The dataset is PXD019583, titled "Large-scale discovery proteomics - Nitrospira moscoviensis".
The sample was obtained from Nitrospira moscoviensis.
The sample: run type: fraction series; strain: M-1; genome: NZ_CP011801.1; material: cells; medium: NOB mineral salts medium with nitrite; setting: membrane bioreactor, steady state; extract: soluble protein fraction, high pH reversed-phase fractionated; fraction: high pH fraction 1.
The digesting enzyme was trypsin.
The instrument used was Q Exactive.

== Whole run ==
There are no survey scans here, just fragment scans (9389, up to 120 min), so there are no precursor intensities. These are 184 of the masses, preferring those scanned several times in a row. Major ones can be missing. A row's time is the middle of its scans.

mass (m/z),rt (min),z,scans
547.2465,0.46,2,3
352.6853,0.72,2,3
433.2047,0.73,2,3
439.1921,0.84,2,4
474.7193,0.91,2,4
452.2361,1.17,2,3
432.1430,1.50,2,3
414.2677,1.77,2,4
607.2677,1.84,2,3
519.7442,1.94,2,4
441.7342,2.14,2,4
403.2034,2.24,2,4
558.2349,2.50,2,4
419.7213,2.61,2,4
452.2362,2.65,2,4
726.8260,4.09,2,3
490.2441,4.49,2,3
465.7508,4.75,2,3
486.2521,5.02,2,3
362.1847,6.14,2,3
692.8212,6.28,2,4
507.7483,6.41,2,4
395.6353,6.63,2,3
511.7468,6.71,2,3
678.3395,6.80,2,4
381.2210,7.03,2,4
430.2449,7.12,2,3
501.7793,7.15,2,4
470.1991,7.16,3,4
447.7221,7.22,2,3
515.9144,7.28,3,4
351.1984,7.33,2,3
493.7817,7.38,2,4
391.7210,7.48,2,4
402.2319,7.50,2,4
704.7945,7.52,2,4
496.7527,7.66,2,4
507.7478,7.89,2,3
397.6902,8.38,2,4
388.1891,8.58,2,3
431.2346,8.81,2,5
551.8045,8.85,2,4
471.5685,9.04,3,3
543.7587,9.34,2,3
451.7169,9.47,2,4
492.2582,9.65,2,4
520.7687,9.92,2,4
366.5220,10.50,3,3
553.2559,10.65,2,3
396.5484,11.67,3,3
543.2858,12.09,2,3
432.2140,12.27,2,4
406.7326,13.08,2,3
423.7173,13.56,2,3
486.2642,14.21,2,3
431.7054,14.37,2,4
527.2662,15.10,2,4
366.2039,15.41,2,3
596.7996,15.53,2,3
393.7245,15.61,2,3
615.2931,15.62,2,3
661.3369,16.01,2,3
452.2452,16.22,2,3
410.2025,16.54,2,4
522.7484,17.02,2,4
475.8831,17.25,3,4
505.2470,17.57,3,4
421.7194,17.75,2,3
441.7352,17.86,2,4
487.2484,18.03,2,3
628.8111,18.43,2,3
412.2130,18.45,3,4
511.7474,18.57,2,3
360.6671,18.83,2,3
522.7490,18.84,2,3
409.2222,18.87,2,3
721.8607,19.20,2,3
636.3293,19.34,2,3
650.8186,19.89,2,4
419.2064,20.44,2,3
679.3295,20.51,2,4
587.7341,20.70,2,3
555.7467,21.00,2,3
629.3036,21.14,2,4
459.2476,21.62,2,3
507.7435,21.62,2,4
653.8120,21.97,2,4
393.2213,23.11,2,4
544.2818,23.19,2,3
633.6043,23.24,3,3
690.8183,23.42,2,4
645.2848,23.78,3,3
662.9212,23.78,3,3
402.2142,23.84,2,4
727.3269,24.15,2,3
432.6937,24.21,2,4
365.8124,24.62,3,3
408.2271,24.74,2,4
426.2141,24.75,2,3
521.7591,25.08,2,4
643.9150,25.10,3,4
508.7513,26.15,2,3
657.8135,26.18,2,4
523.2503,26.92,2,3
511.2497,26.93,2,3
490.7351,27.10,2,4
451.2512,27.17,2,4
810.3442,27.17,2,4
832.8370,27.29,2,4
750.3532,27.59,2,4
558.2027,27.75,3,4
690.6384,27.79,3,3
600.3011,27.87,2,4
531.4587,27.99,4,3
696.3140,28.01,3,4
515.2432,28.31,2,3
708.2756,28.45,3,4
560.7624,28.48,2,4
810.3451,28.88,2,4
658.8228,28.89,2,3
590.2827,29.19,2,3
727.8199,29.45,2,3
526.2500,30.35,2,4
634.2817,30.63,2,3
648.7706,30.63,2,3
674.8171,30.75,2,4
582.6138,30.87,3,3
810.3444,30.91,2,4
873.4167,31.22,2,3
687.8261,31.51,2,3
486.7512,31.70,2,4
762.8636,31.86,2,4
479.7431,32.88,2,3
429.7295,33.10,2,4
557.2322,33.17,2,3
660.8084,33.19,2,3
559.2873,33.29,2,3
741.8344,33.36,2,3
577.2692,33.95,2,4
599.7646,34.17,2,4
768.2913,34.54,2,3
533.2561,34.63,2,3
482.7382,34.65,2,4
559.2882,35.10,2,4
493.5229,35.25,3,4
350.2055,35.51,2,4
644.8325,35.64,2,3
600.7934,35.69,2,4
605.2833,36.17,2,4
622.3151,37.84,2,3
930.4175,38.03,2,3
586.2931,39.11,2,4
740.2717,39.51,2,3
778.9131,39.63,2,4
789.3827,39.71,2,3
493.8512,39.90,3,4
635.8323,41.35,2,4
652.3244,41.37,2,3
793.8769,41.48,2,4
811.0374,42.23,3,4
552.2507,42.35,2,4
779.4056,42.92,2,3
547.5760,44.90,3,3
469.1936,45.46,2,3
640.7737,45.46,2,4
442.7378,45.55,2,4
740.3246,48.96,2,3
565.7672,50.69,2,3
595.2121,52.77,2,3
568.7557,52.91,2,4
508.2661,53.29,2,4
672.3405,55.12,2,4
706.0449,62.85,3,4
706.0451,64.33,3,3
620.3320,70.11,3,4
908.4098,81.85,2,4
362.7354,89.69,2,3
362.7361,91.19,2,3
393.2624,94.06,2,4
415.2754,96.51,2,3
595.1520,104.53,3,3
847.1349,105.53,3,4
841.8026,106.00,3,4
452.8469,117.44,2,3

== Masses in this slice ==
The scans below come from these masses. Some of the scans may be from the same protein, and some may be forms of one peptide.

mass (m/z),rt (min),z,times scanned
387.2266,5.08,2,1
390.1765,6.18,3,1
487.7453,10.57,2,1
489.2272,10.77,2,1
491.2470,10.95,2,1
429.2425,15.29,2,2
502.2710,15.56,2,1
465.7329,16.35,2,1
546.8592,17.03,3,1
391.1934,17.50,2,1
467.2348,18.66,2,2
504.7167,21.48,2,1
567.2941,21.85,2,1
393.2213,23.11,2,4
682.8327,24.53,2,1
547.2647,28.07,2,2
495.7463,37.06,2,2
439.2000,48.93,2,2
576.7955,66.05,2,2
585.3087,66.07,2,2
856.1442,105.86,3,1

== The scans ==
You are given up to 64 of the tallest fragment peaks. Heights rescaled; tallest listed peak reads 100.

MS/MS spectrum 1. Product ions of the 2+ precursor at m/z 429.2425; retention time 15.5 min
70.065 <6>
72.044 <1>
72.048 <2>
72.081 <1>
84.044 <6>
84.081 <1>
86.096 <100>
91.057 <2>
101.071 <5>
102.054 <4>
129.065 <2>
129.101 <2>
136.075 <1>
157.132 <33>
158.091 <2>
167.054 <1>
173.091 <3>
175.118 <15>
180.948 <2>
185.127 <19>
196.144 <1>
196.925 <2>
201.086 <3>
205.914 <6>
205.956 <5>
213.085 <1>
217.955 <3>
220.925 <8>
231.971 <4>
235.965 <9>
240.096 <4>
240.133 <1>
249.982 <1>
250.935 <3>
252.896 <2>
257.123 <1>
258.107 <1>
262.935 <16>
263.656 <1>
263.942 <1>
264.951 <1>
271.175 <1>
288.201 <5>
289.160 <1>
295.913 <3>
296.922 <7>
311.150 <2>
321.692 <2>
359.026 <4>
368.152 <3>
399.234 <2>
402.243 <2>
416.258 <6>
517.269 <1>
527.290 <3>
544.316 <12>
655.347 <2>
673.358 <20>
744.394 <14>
Proposed sequence: LAEQQLR
Confidence in the match: 99%
Matched peaks:
mz,ion
84.044,E-H2O immonium
86.096,L/I immonium
101.071,Q immonium
102.054,E immonium
157.132,a2+
158.091,y1-NH3+
173.091,int AE-CO
175.118,y1+
185.127,b2+
201.086,int AE
240.096,int EQ-H2O
257.123,int QQ
258.107,int EQ
271.175,y2-NH3+
288.201,y2+
399.234,y3-NH3+
416.258,y3+
527.290,y4-NH3+
544.316,y4+
655.347,y5-H2O+
673.358,y5+
744.394,y6+

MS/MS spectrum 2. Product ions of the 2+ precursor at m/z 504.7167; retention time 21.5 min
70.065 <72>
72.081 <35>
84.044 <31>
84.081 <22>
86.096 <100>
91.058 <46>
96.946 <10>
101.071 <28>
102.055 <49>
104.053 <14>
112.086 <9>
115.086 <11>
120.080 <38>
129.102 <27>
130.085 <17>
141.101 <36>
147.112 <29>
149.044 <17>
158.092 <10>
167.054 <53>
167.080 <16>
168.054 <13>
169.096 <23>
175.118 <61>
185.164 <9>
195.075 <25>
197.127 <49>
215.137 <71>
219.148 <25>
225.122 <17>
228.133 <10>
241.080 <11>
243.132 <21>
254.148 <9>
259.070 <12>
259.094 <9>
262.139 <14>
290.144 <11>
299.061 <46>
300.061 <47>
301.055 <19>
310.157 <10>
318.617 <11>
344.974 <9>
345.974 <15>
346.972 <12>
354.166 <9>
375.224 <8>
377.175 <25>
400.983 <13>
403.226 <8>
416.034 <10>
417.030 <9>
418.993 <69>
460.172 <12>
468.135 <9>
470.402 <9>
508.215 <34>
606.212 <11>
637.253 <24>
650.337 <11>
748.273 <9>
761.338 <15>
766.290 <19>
Proposed sequence: ELEEMSDR
Confidence in the match: 99%
Matched peaks:
mz,ion
84.044,E-H2O immonium
86.096,L/I immonium
102.055,a1+
104.053,M immonium
112.086,R-NH3 immonium
158.092,y1-NH3+
175.118,y1+
215.137,a2+
225.122,b2-H2O+
243.132,b2+
290.144,y2+
354.166,b3-H2O+
377.175,y3+
508.215,y4+
637.253,y5+
766.290,y6+

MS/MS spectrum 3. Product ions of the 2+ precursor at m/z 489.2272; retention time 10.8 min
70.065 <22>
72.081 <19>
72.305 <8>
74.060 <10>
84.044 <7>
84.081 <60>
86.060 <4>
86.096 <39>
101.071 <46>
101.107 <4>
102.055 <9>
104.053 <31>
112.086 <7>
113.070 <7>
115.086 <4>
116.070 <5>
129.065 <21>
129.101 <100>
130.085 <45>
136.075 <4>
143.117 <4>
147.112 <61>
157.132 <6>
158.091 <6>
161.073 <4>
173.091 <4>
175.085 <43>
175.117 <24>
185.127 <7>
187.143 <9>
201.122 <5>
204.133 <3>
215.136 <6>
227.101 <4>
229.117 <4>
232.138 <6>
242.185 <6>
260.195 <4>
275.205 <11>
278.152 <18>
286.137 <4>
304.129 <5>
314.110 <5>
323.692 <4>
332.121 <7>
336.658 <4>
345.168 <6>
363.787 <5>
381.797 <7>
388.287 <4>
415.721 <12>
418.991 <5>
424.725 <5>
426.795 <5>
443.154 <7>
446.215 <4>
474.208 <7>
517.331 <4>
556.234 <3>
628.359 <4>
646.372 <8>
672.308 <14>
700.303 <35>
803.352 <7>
Proposed sequence: GMREPEMK
Confidence in the match: 80%
Could also be: something else (20%)
Matched peaks:
mz,ion
70.065,P immonium
84.044,E-H2O immonium
84.081,K-NH3 immonium
101.107,K immonium
102.055,E immonium
104.053,M immonium
112.086,R-NH3 immonium
129.101,y1-H2O+
130.085,y1-NH3+
147.112,y1+
161.073,a2+
278.152,y2+
286.137,b5++
345.168,b3+
446.215,a4+
474.208,b4+
672.308,a6+
700.303,b6+

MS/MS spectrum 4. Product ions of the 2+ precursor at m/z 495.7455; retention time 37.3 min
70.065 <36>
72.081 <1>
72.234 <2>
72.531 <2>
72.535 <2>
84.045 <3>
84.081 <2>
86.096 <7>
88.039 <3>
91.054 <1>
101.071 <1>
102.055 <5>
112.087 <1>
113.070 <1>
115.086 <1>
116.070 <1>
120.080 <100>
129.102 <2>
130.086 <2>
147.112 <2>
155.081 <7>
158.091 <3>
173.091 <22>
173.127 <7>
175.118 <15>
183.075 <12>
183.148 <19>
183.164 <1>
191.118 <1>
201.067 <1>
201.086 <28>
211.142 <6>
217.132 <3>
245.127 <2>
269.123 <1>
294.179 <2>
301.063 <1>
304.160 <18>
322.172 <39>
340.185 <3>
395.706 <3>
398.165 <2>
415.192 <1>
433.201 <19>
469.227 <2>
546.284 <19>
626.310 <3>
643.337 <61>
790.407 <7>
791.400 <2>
Proposed sequence: EAFPIEER
Confidence in the match: 99%
Matched peaks:
mz,ion
70.065,P immonium
84.045,E-H2O immonium
86.096,L/I immonium
102.055,a1+
112.087,R-NH3 immonium
120.080,F immonium
158.091,y1-NH3+
173.091,a2+
175.118,y1+
183.075,b2-H2O+
183.148,int PI-CO
201.086,b2+
211.142,int PI
217.132,int FP-CO
245.127,int FP
304.160,y2+
322.172,y5++
340.185,int PIE
395.706,y6++
415.192,y3-H2O+
433.201,y3+
469.227,int PIEE
546.284,y4+
626.310,y5-NH3+
643.337,y5+
790.407,y6+

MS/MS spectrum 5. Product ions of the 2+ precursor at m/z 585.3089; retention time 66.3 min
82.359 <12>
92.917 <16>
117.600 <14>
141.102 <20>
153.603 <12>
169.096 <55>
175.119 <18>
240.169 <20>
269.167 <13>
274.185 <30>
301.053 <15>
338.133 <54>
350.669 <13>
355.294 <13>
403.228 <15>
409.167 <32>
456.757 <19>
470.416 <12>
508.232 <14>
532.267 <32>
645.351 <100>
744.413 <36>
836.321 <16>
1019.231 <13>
Proposed sequence: QEPAVLEEVR
Confidence in the match: 99%
Matched peaks:
mz,ion
141.102,int PA-CO
169.096,int PA
175.119,y1+
274.185,y2+
338.133,b3-NH3+
403.228,y3+
409.167,b4-NH3+
456.757,y8++
508.232,b5-NH3+
532.267,y4+
645.351,y5+
744.413,y6+

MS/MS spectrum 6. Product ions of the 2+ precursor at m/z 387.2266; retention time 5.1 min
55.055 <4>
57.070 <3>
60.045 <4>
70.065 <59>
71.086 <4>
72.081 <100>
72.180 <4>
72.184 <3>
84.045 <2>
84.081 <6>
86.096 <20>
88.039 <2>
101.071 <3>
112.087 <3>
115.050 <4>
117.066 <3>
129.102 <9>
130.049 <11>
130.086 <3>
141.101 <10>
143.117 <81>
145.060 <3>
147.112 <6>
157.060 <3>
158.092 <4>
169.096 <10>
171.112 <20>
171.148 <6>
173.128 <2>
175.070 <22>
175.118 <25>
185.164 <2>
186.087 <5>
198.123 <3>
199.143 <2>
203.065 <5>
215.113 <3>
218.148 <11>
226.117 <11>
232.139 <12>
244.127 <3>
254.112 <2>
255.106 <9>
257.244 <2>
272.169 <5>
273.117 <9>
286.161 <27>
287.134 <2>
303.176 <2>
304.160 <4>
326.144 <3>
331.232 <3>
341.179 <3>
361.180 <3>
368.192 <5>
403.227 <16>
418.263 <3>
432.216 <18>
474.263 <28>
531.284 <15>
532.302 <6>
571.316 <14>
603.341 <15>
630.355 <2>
Proposed sequence: AVANSIAK
Confidence in the match: 99%
Matched peaks:
mz,ion
60.045,S immonium
72.081,V immonium
84.081,K-NH3 immonium
86.096,L/I immonium
129.102,y1-H2O+
130.086,y1-NH3+
143.117,a2+
147.112,y1+
171.112,b2+
218.148,y2+
255.106,int ANS-H2O
273.117,int ANS
331.232,y3+
418.263,y4+
532.302,y5+
603.341,y6+

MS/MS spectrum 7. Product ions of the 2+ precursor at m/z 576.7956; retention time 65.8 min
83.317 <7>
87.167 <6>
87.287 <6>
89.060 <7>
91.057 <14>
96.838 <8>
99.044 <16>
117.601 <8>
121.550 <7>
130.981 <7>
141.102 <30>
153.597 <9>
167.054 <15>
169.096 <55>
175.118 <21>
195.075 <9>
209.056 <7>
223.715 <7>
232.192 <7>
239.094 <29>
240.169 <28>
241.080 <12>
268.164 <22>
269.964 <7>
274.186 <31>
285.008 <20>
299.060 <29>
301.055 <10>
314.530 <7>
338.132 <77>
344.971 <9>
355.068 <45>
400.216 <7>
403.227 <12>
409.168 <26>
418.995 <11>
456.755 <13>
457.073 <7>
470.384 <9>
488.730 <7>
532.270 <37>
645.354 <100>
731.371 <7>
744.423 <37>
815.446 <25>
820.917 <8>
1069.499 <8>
Compared with scan 5, this peptide measures about 17.03 Da lighter. The peaks in common include scan 5's y1+, y2+, y3+, y4+, y5+, y6+ and y8++.
Proposed sequence: [Gln->pyro-Glu]-QEPAVLEEVR
Confidence in the match: 99%
Matched peaks:
mz,ion
141.102,int PA-CO
169.096,int PA
175.118,y1+
241.080,b2+
268.164,int PAV
274.186,y2+
338.132,b3+
403.227,y3+
409.168,b4+
456.755,y8++
532.270,y4+
645.354,y5+
744.423,y6+
815.446,y7+

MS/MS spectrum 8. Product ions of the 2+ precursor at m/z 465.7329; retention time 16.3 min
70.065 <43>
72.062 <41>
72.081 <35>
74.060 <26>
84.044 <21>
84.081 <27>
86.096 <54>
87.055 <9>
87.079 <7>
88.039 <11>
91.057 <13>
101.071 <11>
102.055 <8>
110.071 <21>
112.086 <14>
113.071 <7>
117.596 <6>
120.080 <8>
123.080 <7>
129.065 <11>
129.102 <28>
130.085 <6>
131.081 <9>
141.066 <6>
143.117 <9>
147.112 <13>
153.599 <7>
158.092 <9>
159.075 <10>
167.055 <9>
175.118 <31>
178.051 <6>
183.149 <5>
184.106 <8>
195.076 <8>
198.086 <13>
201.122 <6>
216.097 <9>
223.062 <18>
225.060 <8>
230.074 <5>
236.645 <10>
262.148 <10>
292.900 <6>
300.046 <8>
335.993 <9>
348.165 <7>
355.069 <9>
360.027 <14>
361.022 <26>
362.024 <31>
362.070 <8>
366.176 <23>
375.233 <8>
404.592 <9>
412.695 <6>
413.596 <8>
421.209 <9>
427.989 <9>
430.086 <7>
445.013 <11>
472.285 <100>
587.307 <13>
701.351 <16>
Proposed sequence: AGTNDPLSR
Confidence in the match: 99%
Matched peaks:
mz,ion
70.065,P immonium
74.060,T immonium
86.096,L/I immonium
87.055,N immonium
88.039,D immonium
101.071,a2+
112.086,R-NH3 immonium
129.065,b2+
158.092,y1-NH3+
175.118,y1+
236.645,y4++
262.148,y2+
375.233,y3+
421.209,y8-H2O++
472.285,y4+
587.307,y5+
701.351,y6+

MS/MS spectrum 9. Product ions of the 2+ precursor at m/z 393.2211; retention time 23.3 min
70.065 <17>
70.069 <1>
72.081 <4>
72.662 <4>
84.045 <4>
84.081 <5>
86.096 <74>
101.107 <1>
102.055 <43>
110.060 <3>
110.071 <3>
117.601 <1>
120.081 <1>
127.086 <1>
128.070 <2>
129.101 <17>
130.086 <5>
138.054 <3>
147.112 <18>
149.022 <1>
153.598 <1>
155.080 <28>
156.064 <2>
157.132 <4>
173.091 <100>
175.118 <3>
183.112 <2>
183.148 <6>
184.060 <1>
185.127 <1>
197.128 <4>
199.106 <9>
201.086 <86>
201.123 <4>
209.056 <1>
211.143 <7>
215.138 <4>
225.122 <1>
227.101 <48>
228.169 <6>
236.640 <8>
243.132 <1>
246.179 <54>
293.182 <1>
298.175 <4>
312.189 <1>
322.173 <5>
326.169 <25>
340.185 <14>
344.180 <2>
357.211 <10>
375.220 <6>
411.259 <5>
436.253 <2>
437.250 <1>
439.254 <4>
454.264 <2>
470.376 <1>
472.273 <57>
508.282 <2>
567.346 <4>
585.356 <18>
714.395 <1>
Proposed sequence: AELPEVK
Confidence in the match: 99%
Matched peaks:
mz,ion
70.065,P immonium
72.081,V immonium
84.045,E-H2O immonium
84.081,K-NH3 immonium
86.096,L/I immonium
101.107,K immonium
102.055,E immonium
129.101,y1-H2O+
130.086,y1-NH3+
147.112,y1+
173.091,a2+
183.148,int LP-CO
199.106,int PE-CO
201.086,b2+
211.143,int LP
215.138,int EL-CO
225.122,int EL-H2O
227.101,int PE
228.169,y2-H2O+
236.640,y4++
243.132,int EL
246.179,y2+
293.182,y5++
322.173,int ELP-H2O
326.169,int PEV
340.185,int ELP
357.211,y3-H2O+
375.220,y3+
439.254,int LPEV
454.264,y4-H2O+
472.273,y4+
567.346,y5-H2O+
585.356,y5+
714.395,y6+

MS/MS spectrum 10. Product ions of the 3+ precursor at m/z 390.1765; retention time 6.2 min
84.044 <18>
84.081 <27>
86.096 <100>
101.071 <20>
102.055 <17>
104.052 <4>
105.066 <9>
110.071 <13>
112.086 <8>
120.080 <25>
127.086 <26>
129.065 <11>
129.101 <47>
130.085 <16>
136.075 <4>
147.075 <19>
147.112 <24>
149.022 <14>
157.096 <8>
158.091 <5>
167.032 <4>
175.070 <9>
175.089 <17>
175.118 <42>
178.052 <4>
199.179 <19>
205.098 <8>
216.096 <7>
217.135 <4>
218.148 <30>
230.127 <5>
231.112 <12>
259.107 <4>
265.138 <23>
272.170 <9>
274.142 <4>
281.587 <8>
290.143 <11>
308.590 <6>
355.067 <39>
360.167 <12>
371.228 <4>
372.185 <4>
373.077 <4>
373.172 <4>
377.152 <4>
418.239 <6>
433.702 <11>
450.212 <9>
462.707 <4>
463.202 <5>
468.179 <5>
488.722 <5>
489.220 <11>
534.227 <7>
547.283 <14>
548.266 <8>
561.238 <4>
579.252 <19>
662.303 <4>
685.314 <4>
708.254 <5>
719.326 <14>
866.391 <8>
Proposed sequence: SSQFGDEKDR
Confidence in the match: 99%
Matched peaks:
mz,ion
84.044,E-H2O immonium
84.081,K-NH3 immonium
101.071,Q immonium
102.055,E immonium
112.086,R-NH3 immonium
120.080,F immonium
147.075,a2+
158.091,y1-NH3+
175.070,b2+
175.118,y1+
265.138,y4-H2O++
274.142,y4++
290.143,y2+
360.167,y6++
418.239,y3+
433.702,y7++
488.722,y8-H2O++
489.220,y8-NH3++
547.283,y4+
662.303,y5+
719.326,y6+
866.391,y7+

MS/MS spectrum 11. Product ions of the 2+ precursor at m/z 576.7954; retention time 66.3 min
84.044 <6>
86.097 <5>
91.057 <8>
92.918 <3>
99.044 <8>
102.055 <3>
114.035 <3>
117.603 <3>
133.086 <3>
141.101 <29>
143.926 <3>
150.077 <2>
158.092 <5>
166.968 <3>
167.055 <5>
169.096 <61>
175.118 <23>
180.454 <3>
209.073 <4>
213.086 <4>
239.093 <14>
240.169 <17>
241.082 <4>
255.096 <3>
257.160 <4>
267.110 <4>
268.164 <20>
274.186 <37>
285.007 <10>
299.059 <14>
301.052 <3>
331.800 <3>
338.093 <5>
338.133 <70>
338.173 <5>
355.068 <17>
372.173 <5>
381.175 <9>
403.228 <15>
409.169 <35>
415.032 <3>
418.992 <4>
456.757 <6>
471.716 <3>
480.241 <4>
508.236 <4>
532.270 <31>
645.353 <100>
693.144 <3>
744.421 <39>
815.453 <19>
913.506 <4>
The same precursor as scan 7 and at about the same time. Shared peaks include scan 7's y1+, y2+, y3+, y4+, y5+, y6+, y7+ and y8++.
Proposed sequence: [Gln->pyro-Glu]-QEPAVLEEVR
Confidence in the match: 99%
Matched peaks:
mz,ion
84.044,a1+
86.097,L/I immonium
102.055,E immonium
141.101,int PA-CO
158.092,y1-NH3+
169.096,int PA
175.118,y1+
213.086,a2+
241.082,b2+
257.160,y2-NH3+
268.164,int PAV
274.186,y2+
338.133,b3+
372.173,int LEE
381.175,a4+
403.228,y3+
409.169,b4+
456.757,y8++
480.241,a5+
508.236,b5+
532.270,y4+
645.353,y5+
744.421,y6+
815.453,y7+

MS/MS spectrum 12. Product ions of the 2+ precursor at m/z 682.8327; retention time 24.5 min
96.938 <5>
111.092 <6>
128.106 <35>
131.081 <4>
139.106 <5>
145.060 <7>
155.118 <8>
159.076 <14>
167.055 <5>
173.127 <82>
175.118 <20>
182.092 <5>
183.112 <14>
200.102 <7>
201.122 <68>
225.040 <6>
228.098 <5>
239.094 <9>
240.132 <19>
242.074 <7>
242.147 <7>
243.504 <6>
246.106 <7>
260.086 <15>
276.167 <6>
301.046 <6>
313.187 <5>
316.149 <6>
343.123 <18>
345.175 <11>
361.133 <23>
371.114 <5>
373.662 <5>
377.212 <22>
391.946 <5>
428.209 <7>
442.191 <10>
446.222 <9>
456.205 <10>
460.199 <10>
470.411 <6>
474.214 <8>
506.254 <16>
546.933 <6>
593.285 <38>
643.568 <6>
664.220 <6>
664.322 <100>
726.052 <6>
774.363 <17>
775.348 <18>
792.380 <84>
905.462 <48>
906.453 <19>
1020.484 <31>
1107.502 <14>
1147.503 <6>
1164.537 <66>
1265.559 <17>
Proposed sequence: VTGSDLQASETTR
Confidence in the match: 99%
Matched peaks:
mz,ion
131.081,int TG-CO
145.060,int GS
159.076,int TG
173.127,a2+
175.118,y1+
183.112,b2-H2O+
200.102,int QA
201.122,b2+
228.098,int TGS-H2O
240.132,b3-H2O+
242.074,int GSD-H2O
242.147,int LQ
246.106,int TGS
260.086,int GSD
276.167,y2+
313.187,int LQA
316.149,int SDL
345.175,b4+
361.133,int TGSD
377.212,y3+
428.209,int DLQA
442.191,b5-H2O+
460.199,b5+
506.254,y4+
593.285,y5+
664.322,y6+
774.363,y7-H2O+
775.348,y7-NH3+
792.380,y7+
905.462,y8+
1020.484,y9+
1164.537,y11+

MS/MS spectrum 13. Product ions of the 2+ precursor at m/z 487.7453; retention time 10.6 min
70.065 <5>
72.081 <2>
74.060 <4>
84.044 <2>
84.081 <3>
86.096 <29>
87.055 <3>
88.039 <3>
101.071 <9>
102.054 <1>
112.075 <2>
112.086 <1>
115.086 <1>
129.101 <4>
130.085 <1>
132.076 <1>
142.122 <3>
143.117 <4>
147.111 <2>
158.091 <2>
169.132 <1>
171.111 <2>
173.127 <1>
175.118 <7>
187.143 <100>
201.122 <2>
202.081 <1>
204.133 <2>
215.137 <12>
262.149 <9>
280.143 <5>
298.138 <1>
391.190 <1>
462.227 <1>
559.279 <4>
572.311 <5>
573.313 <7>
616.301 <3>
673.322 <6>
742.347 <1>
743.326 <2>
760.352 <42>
Proposed sequence: TISGGPAESR
Confidence in the match: 99%
Matched peaks:
mz,ion
70.065,P immonium
74.060,a1+
84.044,E-H2O immonium
86.096,L/I immonium
102.054,E immonium
112.086,R-NH3 immonium
158.091,y1-NH3+
173.127,int IS-CO
175.118,y1+
187.143,a2+
201.122,int IS
202.081,int SGG
215.137,b2+
262.149,y2+
280.143,y5++
298.138,int PAE
391.190,y3+
462.227,y4+
559.279,y5+
616.301,y6+
673.322,y7+
742.347,y8-H2O+
743.326,y8-NH3+
760.352,y8+

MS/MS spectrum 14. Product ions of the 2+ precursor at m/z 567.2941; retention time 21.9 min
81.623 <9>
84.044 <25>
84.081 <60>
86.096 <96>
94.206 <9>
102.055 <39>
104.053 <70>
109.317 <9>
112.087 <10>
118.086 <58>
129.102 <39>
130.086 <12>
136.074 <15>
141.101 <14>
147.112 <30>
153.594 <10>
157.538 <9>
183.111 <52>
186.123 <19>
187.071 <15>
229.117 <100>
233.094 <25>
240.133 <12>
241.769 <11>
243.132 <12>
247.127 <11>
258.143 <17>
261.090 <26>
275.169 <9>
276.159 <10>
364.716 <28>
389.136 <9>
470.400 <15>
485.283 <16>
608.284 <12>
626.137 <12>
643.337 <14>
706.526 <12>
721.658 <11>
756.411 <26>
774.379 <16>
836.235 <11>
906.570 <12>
Proposed sequence: KKEQEIMEV
Confidence in the match: 70%
Could also be: something else (30%)
Matched peaks:
mz,ion
84.044,E-H2O immonium
84.081,K-NH3 immonium
86.096,L/I immonium
102.055,E immonium
104.053,M immonium
118.086,y1+
229.117,y2-H2O+
247.127,y2+
643.337,b5+
756.411,b6+

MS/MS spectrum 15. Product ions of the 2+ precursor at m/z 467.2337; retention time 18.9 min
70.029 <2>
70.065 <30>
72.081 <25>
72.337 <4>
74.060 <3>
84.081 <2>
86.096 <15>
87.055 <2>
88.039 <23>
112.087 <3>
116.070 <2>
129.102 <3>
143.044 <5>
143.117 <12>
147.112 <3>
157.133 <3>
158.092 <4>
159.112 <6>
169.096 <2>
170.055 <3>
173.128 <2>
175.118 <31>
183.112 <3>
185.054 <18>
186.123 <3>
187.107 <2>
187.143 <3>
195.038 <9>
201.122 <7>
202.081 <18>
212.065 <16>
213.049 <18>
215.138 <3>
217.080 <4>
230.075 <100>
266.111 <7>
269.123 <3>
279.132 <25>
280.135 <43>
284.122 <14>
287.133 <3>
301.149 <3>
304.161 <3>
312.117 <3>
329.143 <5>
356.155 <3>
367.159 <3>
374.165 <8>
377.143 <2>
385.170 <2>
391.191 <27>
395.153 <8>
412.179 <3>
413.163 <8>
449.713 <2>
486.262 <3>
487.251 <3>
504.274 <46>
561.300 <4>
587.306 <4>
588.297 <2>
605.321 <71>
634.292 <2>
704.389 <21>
Proposed sequence: DNVTLSER
Confidence in the match: 99%
Matched peaks:
mz,ion
72.081,V immonium
74.060,T immonium
86.096,L/I immonium
87.055,N immonium
88.039,a1+
112.087,R-NH3 immonium
158.092,y1-NH3+
173.128,int VT-CO
175.118,y1+
183.112,int VT-H2O
187.143,int TL-CO
201.122,int VT
202.081,a2+
212.065,b2-H2O+
213.049,b2-NH3+
215.138,int TL
217.080,int SE
230.075,b2+
287.133,y2-NH3+
301.149,a3+
304.161,y2+
312.117,b3-NH3+
329.143,b3+
374.165,y3-NH3+
391.191,y3+
412.179,b4-H2O+
413.163,b4-NH3+
486.262,y4-H2O+
487.251,y4-NH3+
504.274,y4+
587.306,y5-H2O+
588.297,y5-NH3+
605.321,y5+
704.389,y6+

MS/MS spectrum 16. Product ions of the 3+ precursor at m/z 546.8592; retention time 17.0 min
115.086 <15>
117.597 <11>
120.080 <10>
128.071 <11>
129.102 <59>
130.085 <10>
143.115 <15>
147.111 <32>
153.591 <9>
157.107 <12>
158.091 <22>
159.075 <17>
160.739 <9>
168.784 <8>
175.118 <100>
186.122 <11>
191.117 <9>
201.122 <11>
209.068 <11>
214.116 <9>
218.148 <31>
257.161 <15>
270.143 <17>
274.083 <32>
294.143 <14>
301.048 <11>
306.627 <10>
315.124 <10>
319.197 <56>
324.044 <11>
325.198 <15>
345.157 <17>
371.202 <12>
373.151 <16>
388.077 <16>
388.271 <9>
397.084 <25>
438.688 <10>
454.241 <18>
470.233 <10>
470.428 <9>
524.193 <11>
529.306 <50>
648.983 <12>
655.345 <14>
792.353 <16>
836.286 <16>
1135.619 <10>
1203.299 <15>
Proposed sequence: unknown

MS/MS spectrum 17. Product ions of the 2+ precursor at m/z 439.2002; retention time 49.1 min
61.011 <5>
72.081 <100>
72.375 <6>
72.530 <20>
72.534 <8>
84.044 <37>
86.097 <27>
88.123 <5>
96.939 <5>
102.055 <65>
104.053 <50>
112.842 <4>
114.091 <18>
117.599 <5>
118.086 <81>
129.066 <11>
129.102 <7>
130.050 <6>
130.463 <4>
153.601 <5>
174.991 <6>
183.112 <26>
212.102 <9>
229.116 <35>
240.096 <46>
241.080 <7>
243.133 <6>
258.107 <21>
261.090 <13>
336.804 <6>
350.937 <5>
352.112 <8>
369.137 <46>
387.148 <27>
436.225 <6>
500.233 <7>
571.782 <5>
Proposed sequence: EQEIMEV
Confidence in the match: 90%
Matched peaks:
mz,ion
72.081,V immonium
84.044,E-H2O immonium
86.097,L/I immonium
102.055,a1+
104.053,M immonium
118.086,y1+
229.116,y2-H2O+
240.096,b2-H2O+
241.080,b2-NH3+
243.133,int EI
258.107,b2+
261.090,int ME
369.137,b3-H2O+
387.148,b3+
500.233,b4+

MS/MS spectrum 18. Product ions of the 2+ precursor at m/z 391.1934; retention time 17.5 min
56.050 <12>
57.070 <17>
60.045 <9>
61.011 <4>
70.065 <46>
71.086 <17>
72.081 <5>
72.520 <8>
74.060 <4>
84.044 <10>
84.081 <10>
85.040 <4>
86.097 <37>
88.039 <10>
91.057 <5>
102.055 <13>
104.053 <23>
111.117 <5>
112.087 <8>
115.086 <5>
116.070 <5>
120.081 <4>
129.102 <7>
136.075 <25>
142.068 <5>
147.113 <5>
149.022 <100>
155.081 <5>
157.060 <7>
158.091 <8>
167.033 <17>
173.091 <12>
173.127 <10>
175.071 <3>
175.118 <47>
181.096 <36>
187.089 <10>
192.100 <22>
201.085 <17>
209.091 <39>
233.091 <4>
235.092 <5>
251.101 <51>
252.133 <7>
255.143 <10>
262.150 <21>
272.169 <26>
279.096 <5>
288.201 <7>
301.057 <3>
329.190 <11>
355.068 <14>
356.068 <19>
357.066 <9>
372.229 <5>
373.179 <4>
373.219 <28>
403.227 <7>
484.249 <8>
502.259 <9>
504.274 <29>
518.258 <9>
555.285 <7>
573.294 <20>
Proposed sequence: [Gln->pyro-Glu]-QPAETPR
Confidence in the match: 99%
Matched peaks:
mz,ion
70.065,P immonium
74.060,T immonium
84.044,a1+
102.055,E immonium
112.087,R-NH3 immonium
158.091,y1-NH3+
175.118,y1+
181.096,a2+
209.091,b2+
252.133,a3+
255.143,y2-NH3+
272.169,y2+
373.219,y3+
484.249,y4-H2O+
502.259,y4+
555.285,y5-H2O+
573.294,y5+

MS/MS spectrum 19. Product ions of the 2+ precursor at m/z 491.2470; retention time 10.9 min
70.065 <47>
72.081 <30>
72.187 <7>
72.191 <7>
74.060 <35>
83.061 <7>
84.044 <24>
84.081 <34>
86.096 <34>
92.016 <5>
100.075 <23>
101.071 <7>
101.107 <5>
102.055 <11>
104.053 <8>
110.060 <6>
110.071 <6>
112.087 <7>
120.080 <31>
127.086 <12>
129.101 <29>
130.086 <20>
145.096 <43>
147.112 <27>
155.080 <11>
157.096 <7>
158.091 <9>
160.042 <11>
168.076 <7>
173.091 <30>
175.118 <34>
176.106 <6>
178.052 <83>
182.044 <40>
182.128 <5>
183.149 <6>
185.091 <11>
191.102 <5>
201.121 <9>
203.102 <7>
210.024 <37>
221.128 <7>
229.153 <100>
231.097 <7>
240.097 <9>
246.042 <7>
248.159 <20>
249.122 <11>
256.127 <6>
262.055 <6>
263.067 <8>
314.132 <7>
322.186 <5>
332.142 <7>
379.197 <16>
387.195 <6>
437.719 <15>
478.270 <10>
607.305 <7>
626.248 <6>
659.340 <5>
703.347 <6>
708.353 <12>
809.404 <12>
Proposed sequence: ATTTEVMTK
Confidence in the match: 99%
Matched peaks:
mz,ion
72.081,V immonium
74.060,T immonium
84.044,E-H2O immonium
84.081,K-NH3 immonium
101.107,K immonium
102.055,E immonium
104.053,M immonium
129.101,y1-H2O+
130.086,y1-NH3+
145.096,a2+
147.112,y1+
155.080,b2-H2O+
173.091,b2+
248.159,y2+
256.127,b3-H2O+
314.132,int TTE-H2O
332.142,int TTE
379.197,y3+
478.270,y4+
607.305,y5+
708.353,y6+
809.404,y7+

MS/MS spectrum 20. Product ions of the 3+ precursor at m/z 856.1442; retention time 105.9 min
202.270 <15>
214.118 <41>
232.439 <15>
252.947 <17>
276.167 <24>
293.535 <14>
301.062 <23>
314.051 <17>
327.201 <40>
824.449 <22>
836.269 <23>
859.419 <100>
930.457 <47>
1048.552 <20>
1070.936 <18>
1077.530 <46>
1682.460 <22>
Proposed sequence: AAALIAGGAVIGAGLGLLFAPQTGAETR
Confidence in the match: 60%
Could also be: something else (40%)
Matched peaks:
mz,ion
214.118,b3+
276.167,y2+
327.201,b4+
859.419,y8+
930.457,y9+
1077.530,y10+

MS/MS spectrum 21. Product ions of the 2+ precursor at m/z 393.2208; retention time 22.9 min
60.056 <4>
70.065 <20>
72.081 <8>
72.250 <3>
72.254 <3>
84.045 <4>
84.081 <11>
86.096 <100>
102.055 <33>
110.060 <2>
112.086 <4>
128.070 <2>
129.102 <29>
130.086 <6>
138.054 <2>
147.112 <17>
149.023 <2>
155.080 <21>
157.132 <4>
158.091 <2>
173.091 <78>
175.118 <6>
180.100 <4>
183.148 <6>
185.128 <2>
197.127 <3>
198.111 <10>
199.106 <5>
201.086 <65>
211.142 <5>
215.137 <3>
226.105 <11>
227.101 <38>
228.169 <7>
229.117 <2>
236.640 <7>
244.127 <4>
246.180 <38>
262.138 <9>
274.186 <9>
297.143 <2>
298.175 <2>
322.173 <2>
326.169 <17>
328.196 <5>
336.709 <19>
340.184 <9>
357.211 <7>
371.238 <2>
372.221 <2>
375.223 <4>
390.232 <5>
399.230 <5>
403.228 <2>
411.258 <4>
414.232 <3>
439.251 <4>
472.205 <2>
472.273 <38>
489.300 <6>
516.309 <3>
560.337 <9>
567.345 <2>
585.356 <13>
Same precursor as scan 9 and at about the same time. Shared peaks include that scan's b2+, y1+, y2+, y3+, y4+, y4++ and y5+.
Proposed sequence: AELPEVK
Confidence in the match: 99%
Matched peaks:
mz,ion
70.065,P immonium
72.081,V immonium
84.045,E-H2O immonium
84.081,K-NH3 immonium
86.096,L/I immonium
102.055,E immonium
129.102,y1-H2O+
130.086,y1-NH3+
147.112,y1+
173.091,a2+
183.148,int LP-CO
199.106,int PE-CO
201.086,b2+
211.142,int LP
227.101,int PE
228.169,y2-H2O+
229.117,int EV
236.640,y4++
246.180,y2+
322.173,int ELP-H2O
326.169,int PEV
340.184,int ELP
357.211,y3-H2O+
375.223,y3+
439.251,int LPEV
472.273,y4+
567.345,y5-H2O+
585.356,y5+

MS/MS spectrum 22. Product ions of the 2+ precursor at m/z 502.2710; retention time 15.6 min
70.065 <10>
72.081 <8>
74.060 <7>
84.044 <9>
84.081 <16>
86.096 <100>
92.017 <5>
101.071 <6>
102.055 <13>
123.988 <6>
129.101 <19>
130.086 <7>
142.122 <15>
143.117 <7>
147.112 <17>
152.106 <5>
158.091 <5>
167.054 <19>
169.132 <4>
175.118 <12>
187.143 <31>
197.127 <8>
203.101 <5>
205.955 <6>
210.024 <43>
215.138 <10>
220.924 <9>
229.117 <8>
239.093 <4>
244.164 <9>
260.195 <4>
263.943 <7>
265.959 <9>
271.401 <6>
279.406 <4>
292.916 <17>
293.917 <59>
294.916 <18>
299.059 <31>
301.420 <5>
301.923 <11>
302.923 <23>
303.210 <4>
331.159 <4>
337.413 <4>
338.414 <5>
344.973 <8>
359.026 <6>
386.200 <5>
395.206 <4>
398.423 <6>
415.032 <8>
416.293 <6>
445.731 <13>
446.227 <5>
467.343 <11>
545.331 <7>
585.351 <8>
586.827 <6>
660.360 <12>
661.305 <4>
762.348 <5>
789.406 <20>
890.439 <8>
Proposed sequence: LTEDELRK
Confidence in the match: 99%
Matched peaks:
mz,ion
74.060,T immonium
84.044,E-H2O immonium
84.081,K-NH3 immonium
86.096,L/I immonium
102.055,E immonium
129.101,y1-H2O+
130.086,y1-NH3+
147.112,y1+
187.143,a2+
197.127,b2-H2O+
215.138,b2+
303.210,y2+
386.200,y6-H2O++
395.206,y6++
416.293,y3+
445.731,y7++
545.331,y4+
660.360,y5+
789.406,y6+
890.439,y7+

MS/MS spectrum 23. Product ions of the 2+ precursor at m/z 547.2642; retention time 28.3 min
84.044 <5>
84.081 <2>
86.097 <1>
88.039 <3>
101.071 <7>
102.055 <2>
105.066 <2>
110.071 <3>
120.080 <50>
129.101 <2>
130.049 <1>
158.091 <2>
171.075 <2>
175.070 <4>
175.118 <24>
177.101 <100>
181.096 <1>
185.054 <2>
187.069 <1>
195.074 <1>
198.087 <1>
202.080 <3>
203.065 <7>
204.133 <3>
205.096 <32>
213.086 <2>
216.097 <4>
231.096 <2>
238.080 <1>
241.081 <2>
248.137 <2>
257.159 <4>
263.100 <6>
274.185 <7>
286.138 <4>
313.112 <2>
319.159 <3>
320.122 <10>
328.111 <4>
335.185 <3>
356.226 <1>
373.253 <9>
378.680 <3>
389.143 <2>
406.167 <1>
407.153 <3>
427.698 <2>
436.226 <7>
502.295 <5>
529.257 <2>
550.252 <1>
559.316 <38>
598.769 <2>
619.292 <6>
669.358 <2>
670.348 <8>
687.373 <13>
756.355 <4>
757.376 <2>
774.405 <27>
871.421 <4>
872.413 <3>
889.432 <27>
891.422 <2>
Proposed sequence: GFDSQGEVVR
Confidence in the match: 99%
Matched peaks:
mz,ion
84.044,E-H2O immonium
88.039,D immonium
101.071,Q immonium
102.055,E immonium
120.080,F immonium
158.091,y1-NH3+
175.070,int DS-CO
175.118,y1+
177.101,a2+
185.054,int DS-H2O
187.069,int GE
198.087,int SQ-H2O
203.065,int DS
205.096,b2+
216.097,int SQ
257.159,y2-NH3+
263.100,int FD
274.185,y2+
286.138,int GEV
320.122,b3+
335.185,y6-H2O++
356.226,y3-NH3+
373.253,y3+
389.143,b4-H2O+
407.153,b4+
502.295,y4+
559.316,y5+
669.358,y6-H2O+
670.348,y6-NH3+
687.373,y6+
757.376,y7-NH3+
774.405,y7+
871.421,y8-H2O+
872.413,y8-NH3+
889.432,y8+

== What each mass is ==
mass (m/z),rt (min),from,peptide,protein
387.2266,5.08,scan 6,AVANSIAK,arc
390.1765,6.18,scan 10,SSQFGDEKDR,argS
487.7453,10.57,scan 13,TISGGPAESR,arc
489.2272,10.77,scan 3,GMREPEMK (uncertain),"glyA, if the peptide is right"
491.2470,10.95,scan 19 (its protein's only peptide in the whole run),ATTTEVMTK,Uncharacterized protein (A0A0K2GB23) (rests on one peptide)
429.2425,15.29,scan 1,LAEQQLR,TniQ domain-containing protein (A0A0K2G7H6)
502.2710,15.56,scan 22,LTEDELRK,frr
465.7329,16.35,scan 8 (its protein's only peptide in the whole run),AGTNDPLSR,asparagine synthase (glutamine-hydrolyzing) (A0A0K2GFQ5) (rests on one peptide)
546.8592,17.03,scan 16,not assigned,-
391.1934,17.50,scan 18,[Gln->pyro-Glu]-QPAETPR,TniQ domain-containing protein (A0A0K2G7H6)
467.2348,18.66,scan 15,DNVTLSER,Putative general secretion pathway protein D (A0A0K2GJ26)
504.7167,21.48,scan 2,ELEEMSDR,"Heat shock protein, Hsp20 family (A0A0K2GC20)"
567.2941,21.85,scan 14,KKEQEIMEV (uncertain),"frr, if the peptide is right"
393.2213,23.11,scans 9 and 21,AELPEVK,"Heat shock protein, Hsp20 family (A0A0K2GC20)"
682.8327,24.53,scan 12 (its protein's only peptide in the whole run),VTGSDLQASETTR,murC (rests on one peptide)
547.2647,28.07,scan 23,GFDSQGEVVR,arc
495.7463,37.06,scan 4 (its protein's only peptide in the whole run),EAFPIEER,dat (rests on one peptide)
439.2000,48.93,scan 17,EQEIMEV,frr
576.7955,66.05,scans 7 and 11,[Gln->pyro-Glu]-QEPAVLEEVR,glyA
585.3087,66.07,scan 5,QEPAVLEEVR,glyA
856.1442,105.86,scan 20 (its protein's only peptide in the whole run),AAALIAGGAVIGAGLGLLFAPQTGAETR (uncertain),"General stress protein (A0A0K2GCI8), if the peptide is right (rests on one peptide)"

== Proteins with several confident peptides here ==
- Scans 1 and 18: 2 peptides of TniQ domain-containing protein (NITMOv2_0117, A0A0K2G7H6). These scans cover residues 237-243 and 325-331 of its 378 residues.
- Scans 2, 9 and 21: 2 peptides of Heat shock protein, Hsp20 family (NITMOv2_2089, A0A0K2GC20). These scans cover residues 11-18 and 58-64 of its 148 residues.
- Scans 6, 13 and 23: 3 peptides of Proteasome-associated ATPase (arc, A0A0K2GG68). These scans cover residues 158-167, 291-298 and 569-578 of its 589 residues.
- Scans 17 and 22: 2 peptides of Ribosome-recycling factor (frr, A0A0K2GB51). These scans cover residues 150-157 and 181-187 of its 187 residues. Scan 14 may belong here too.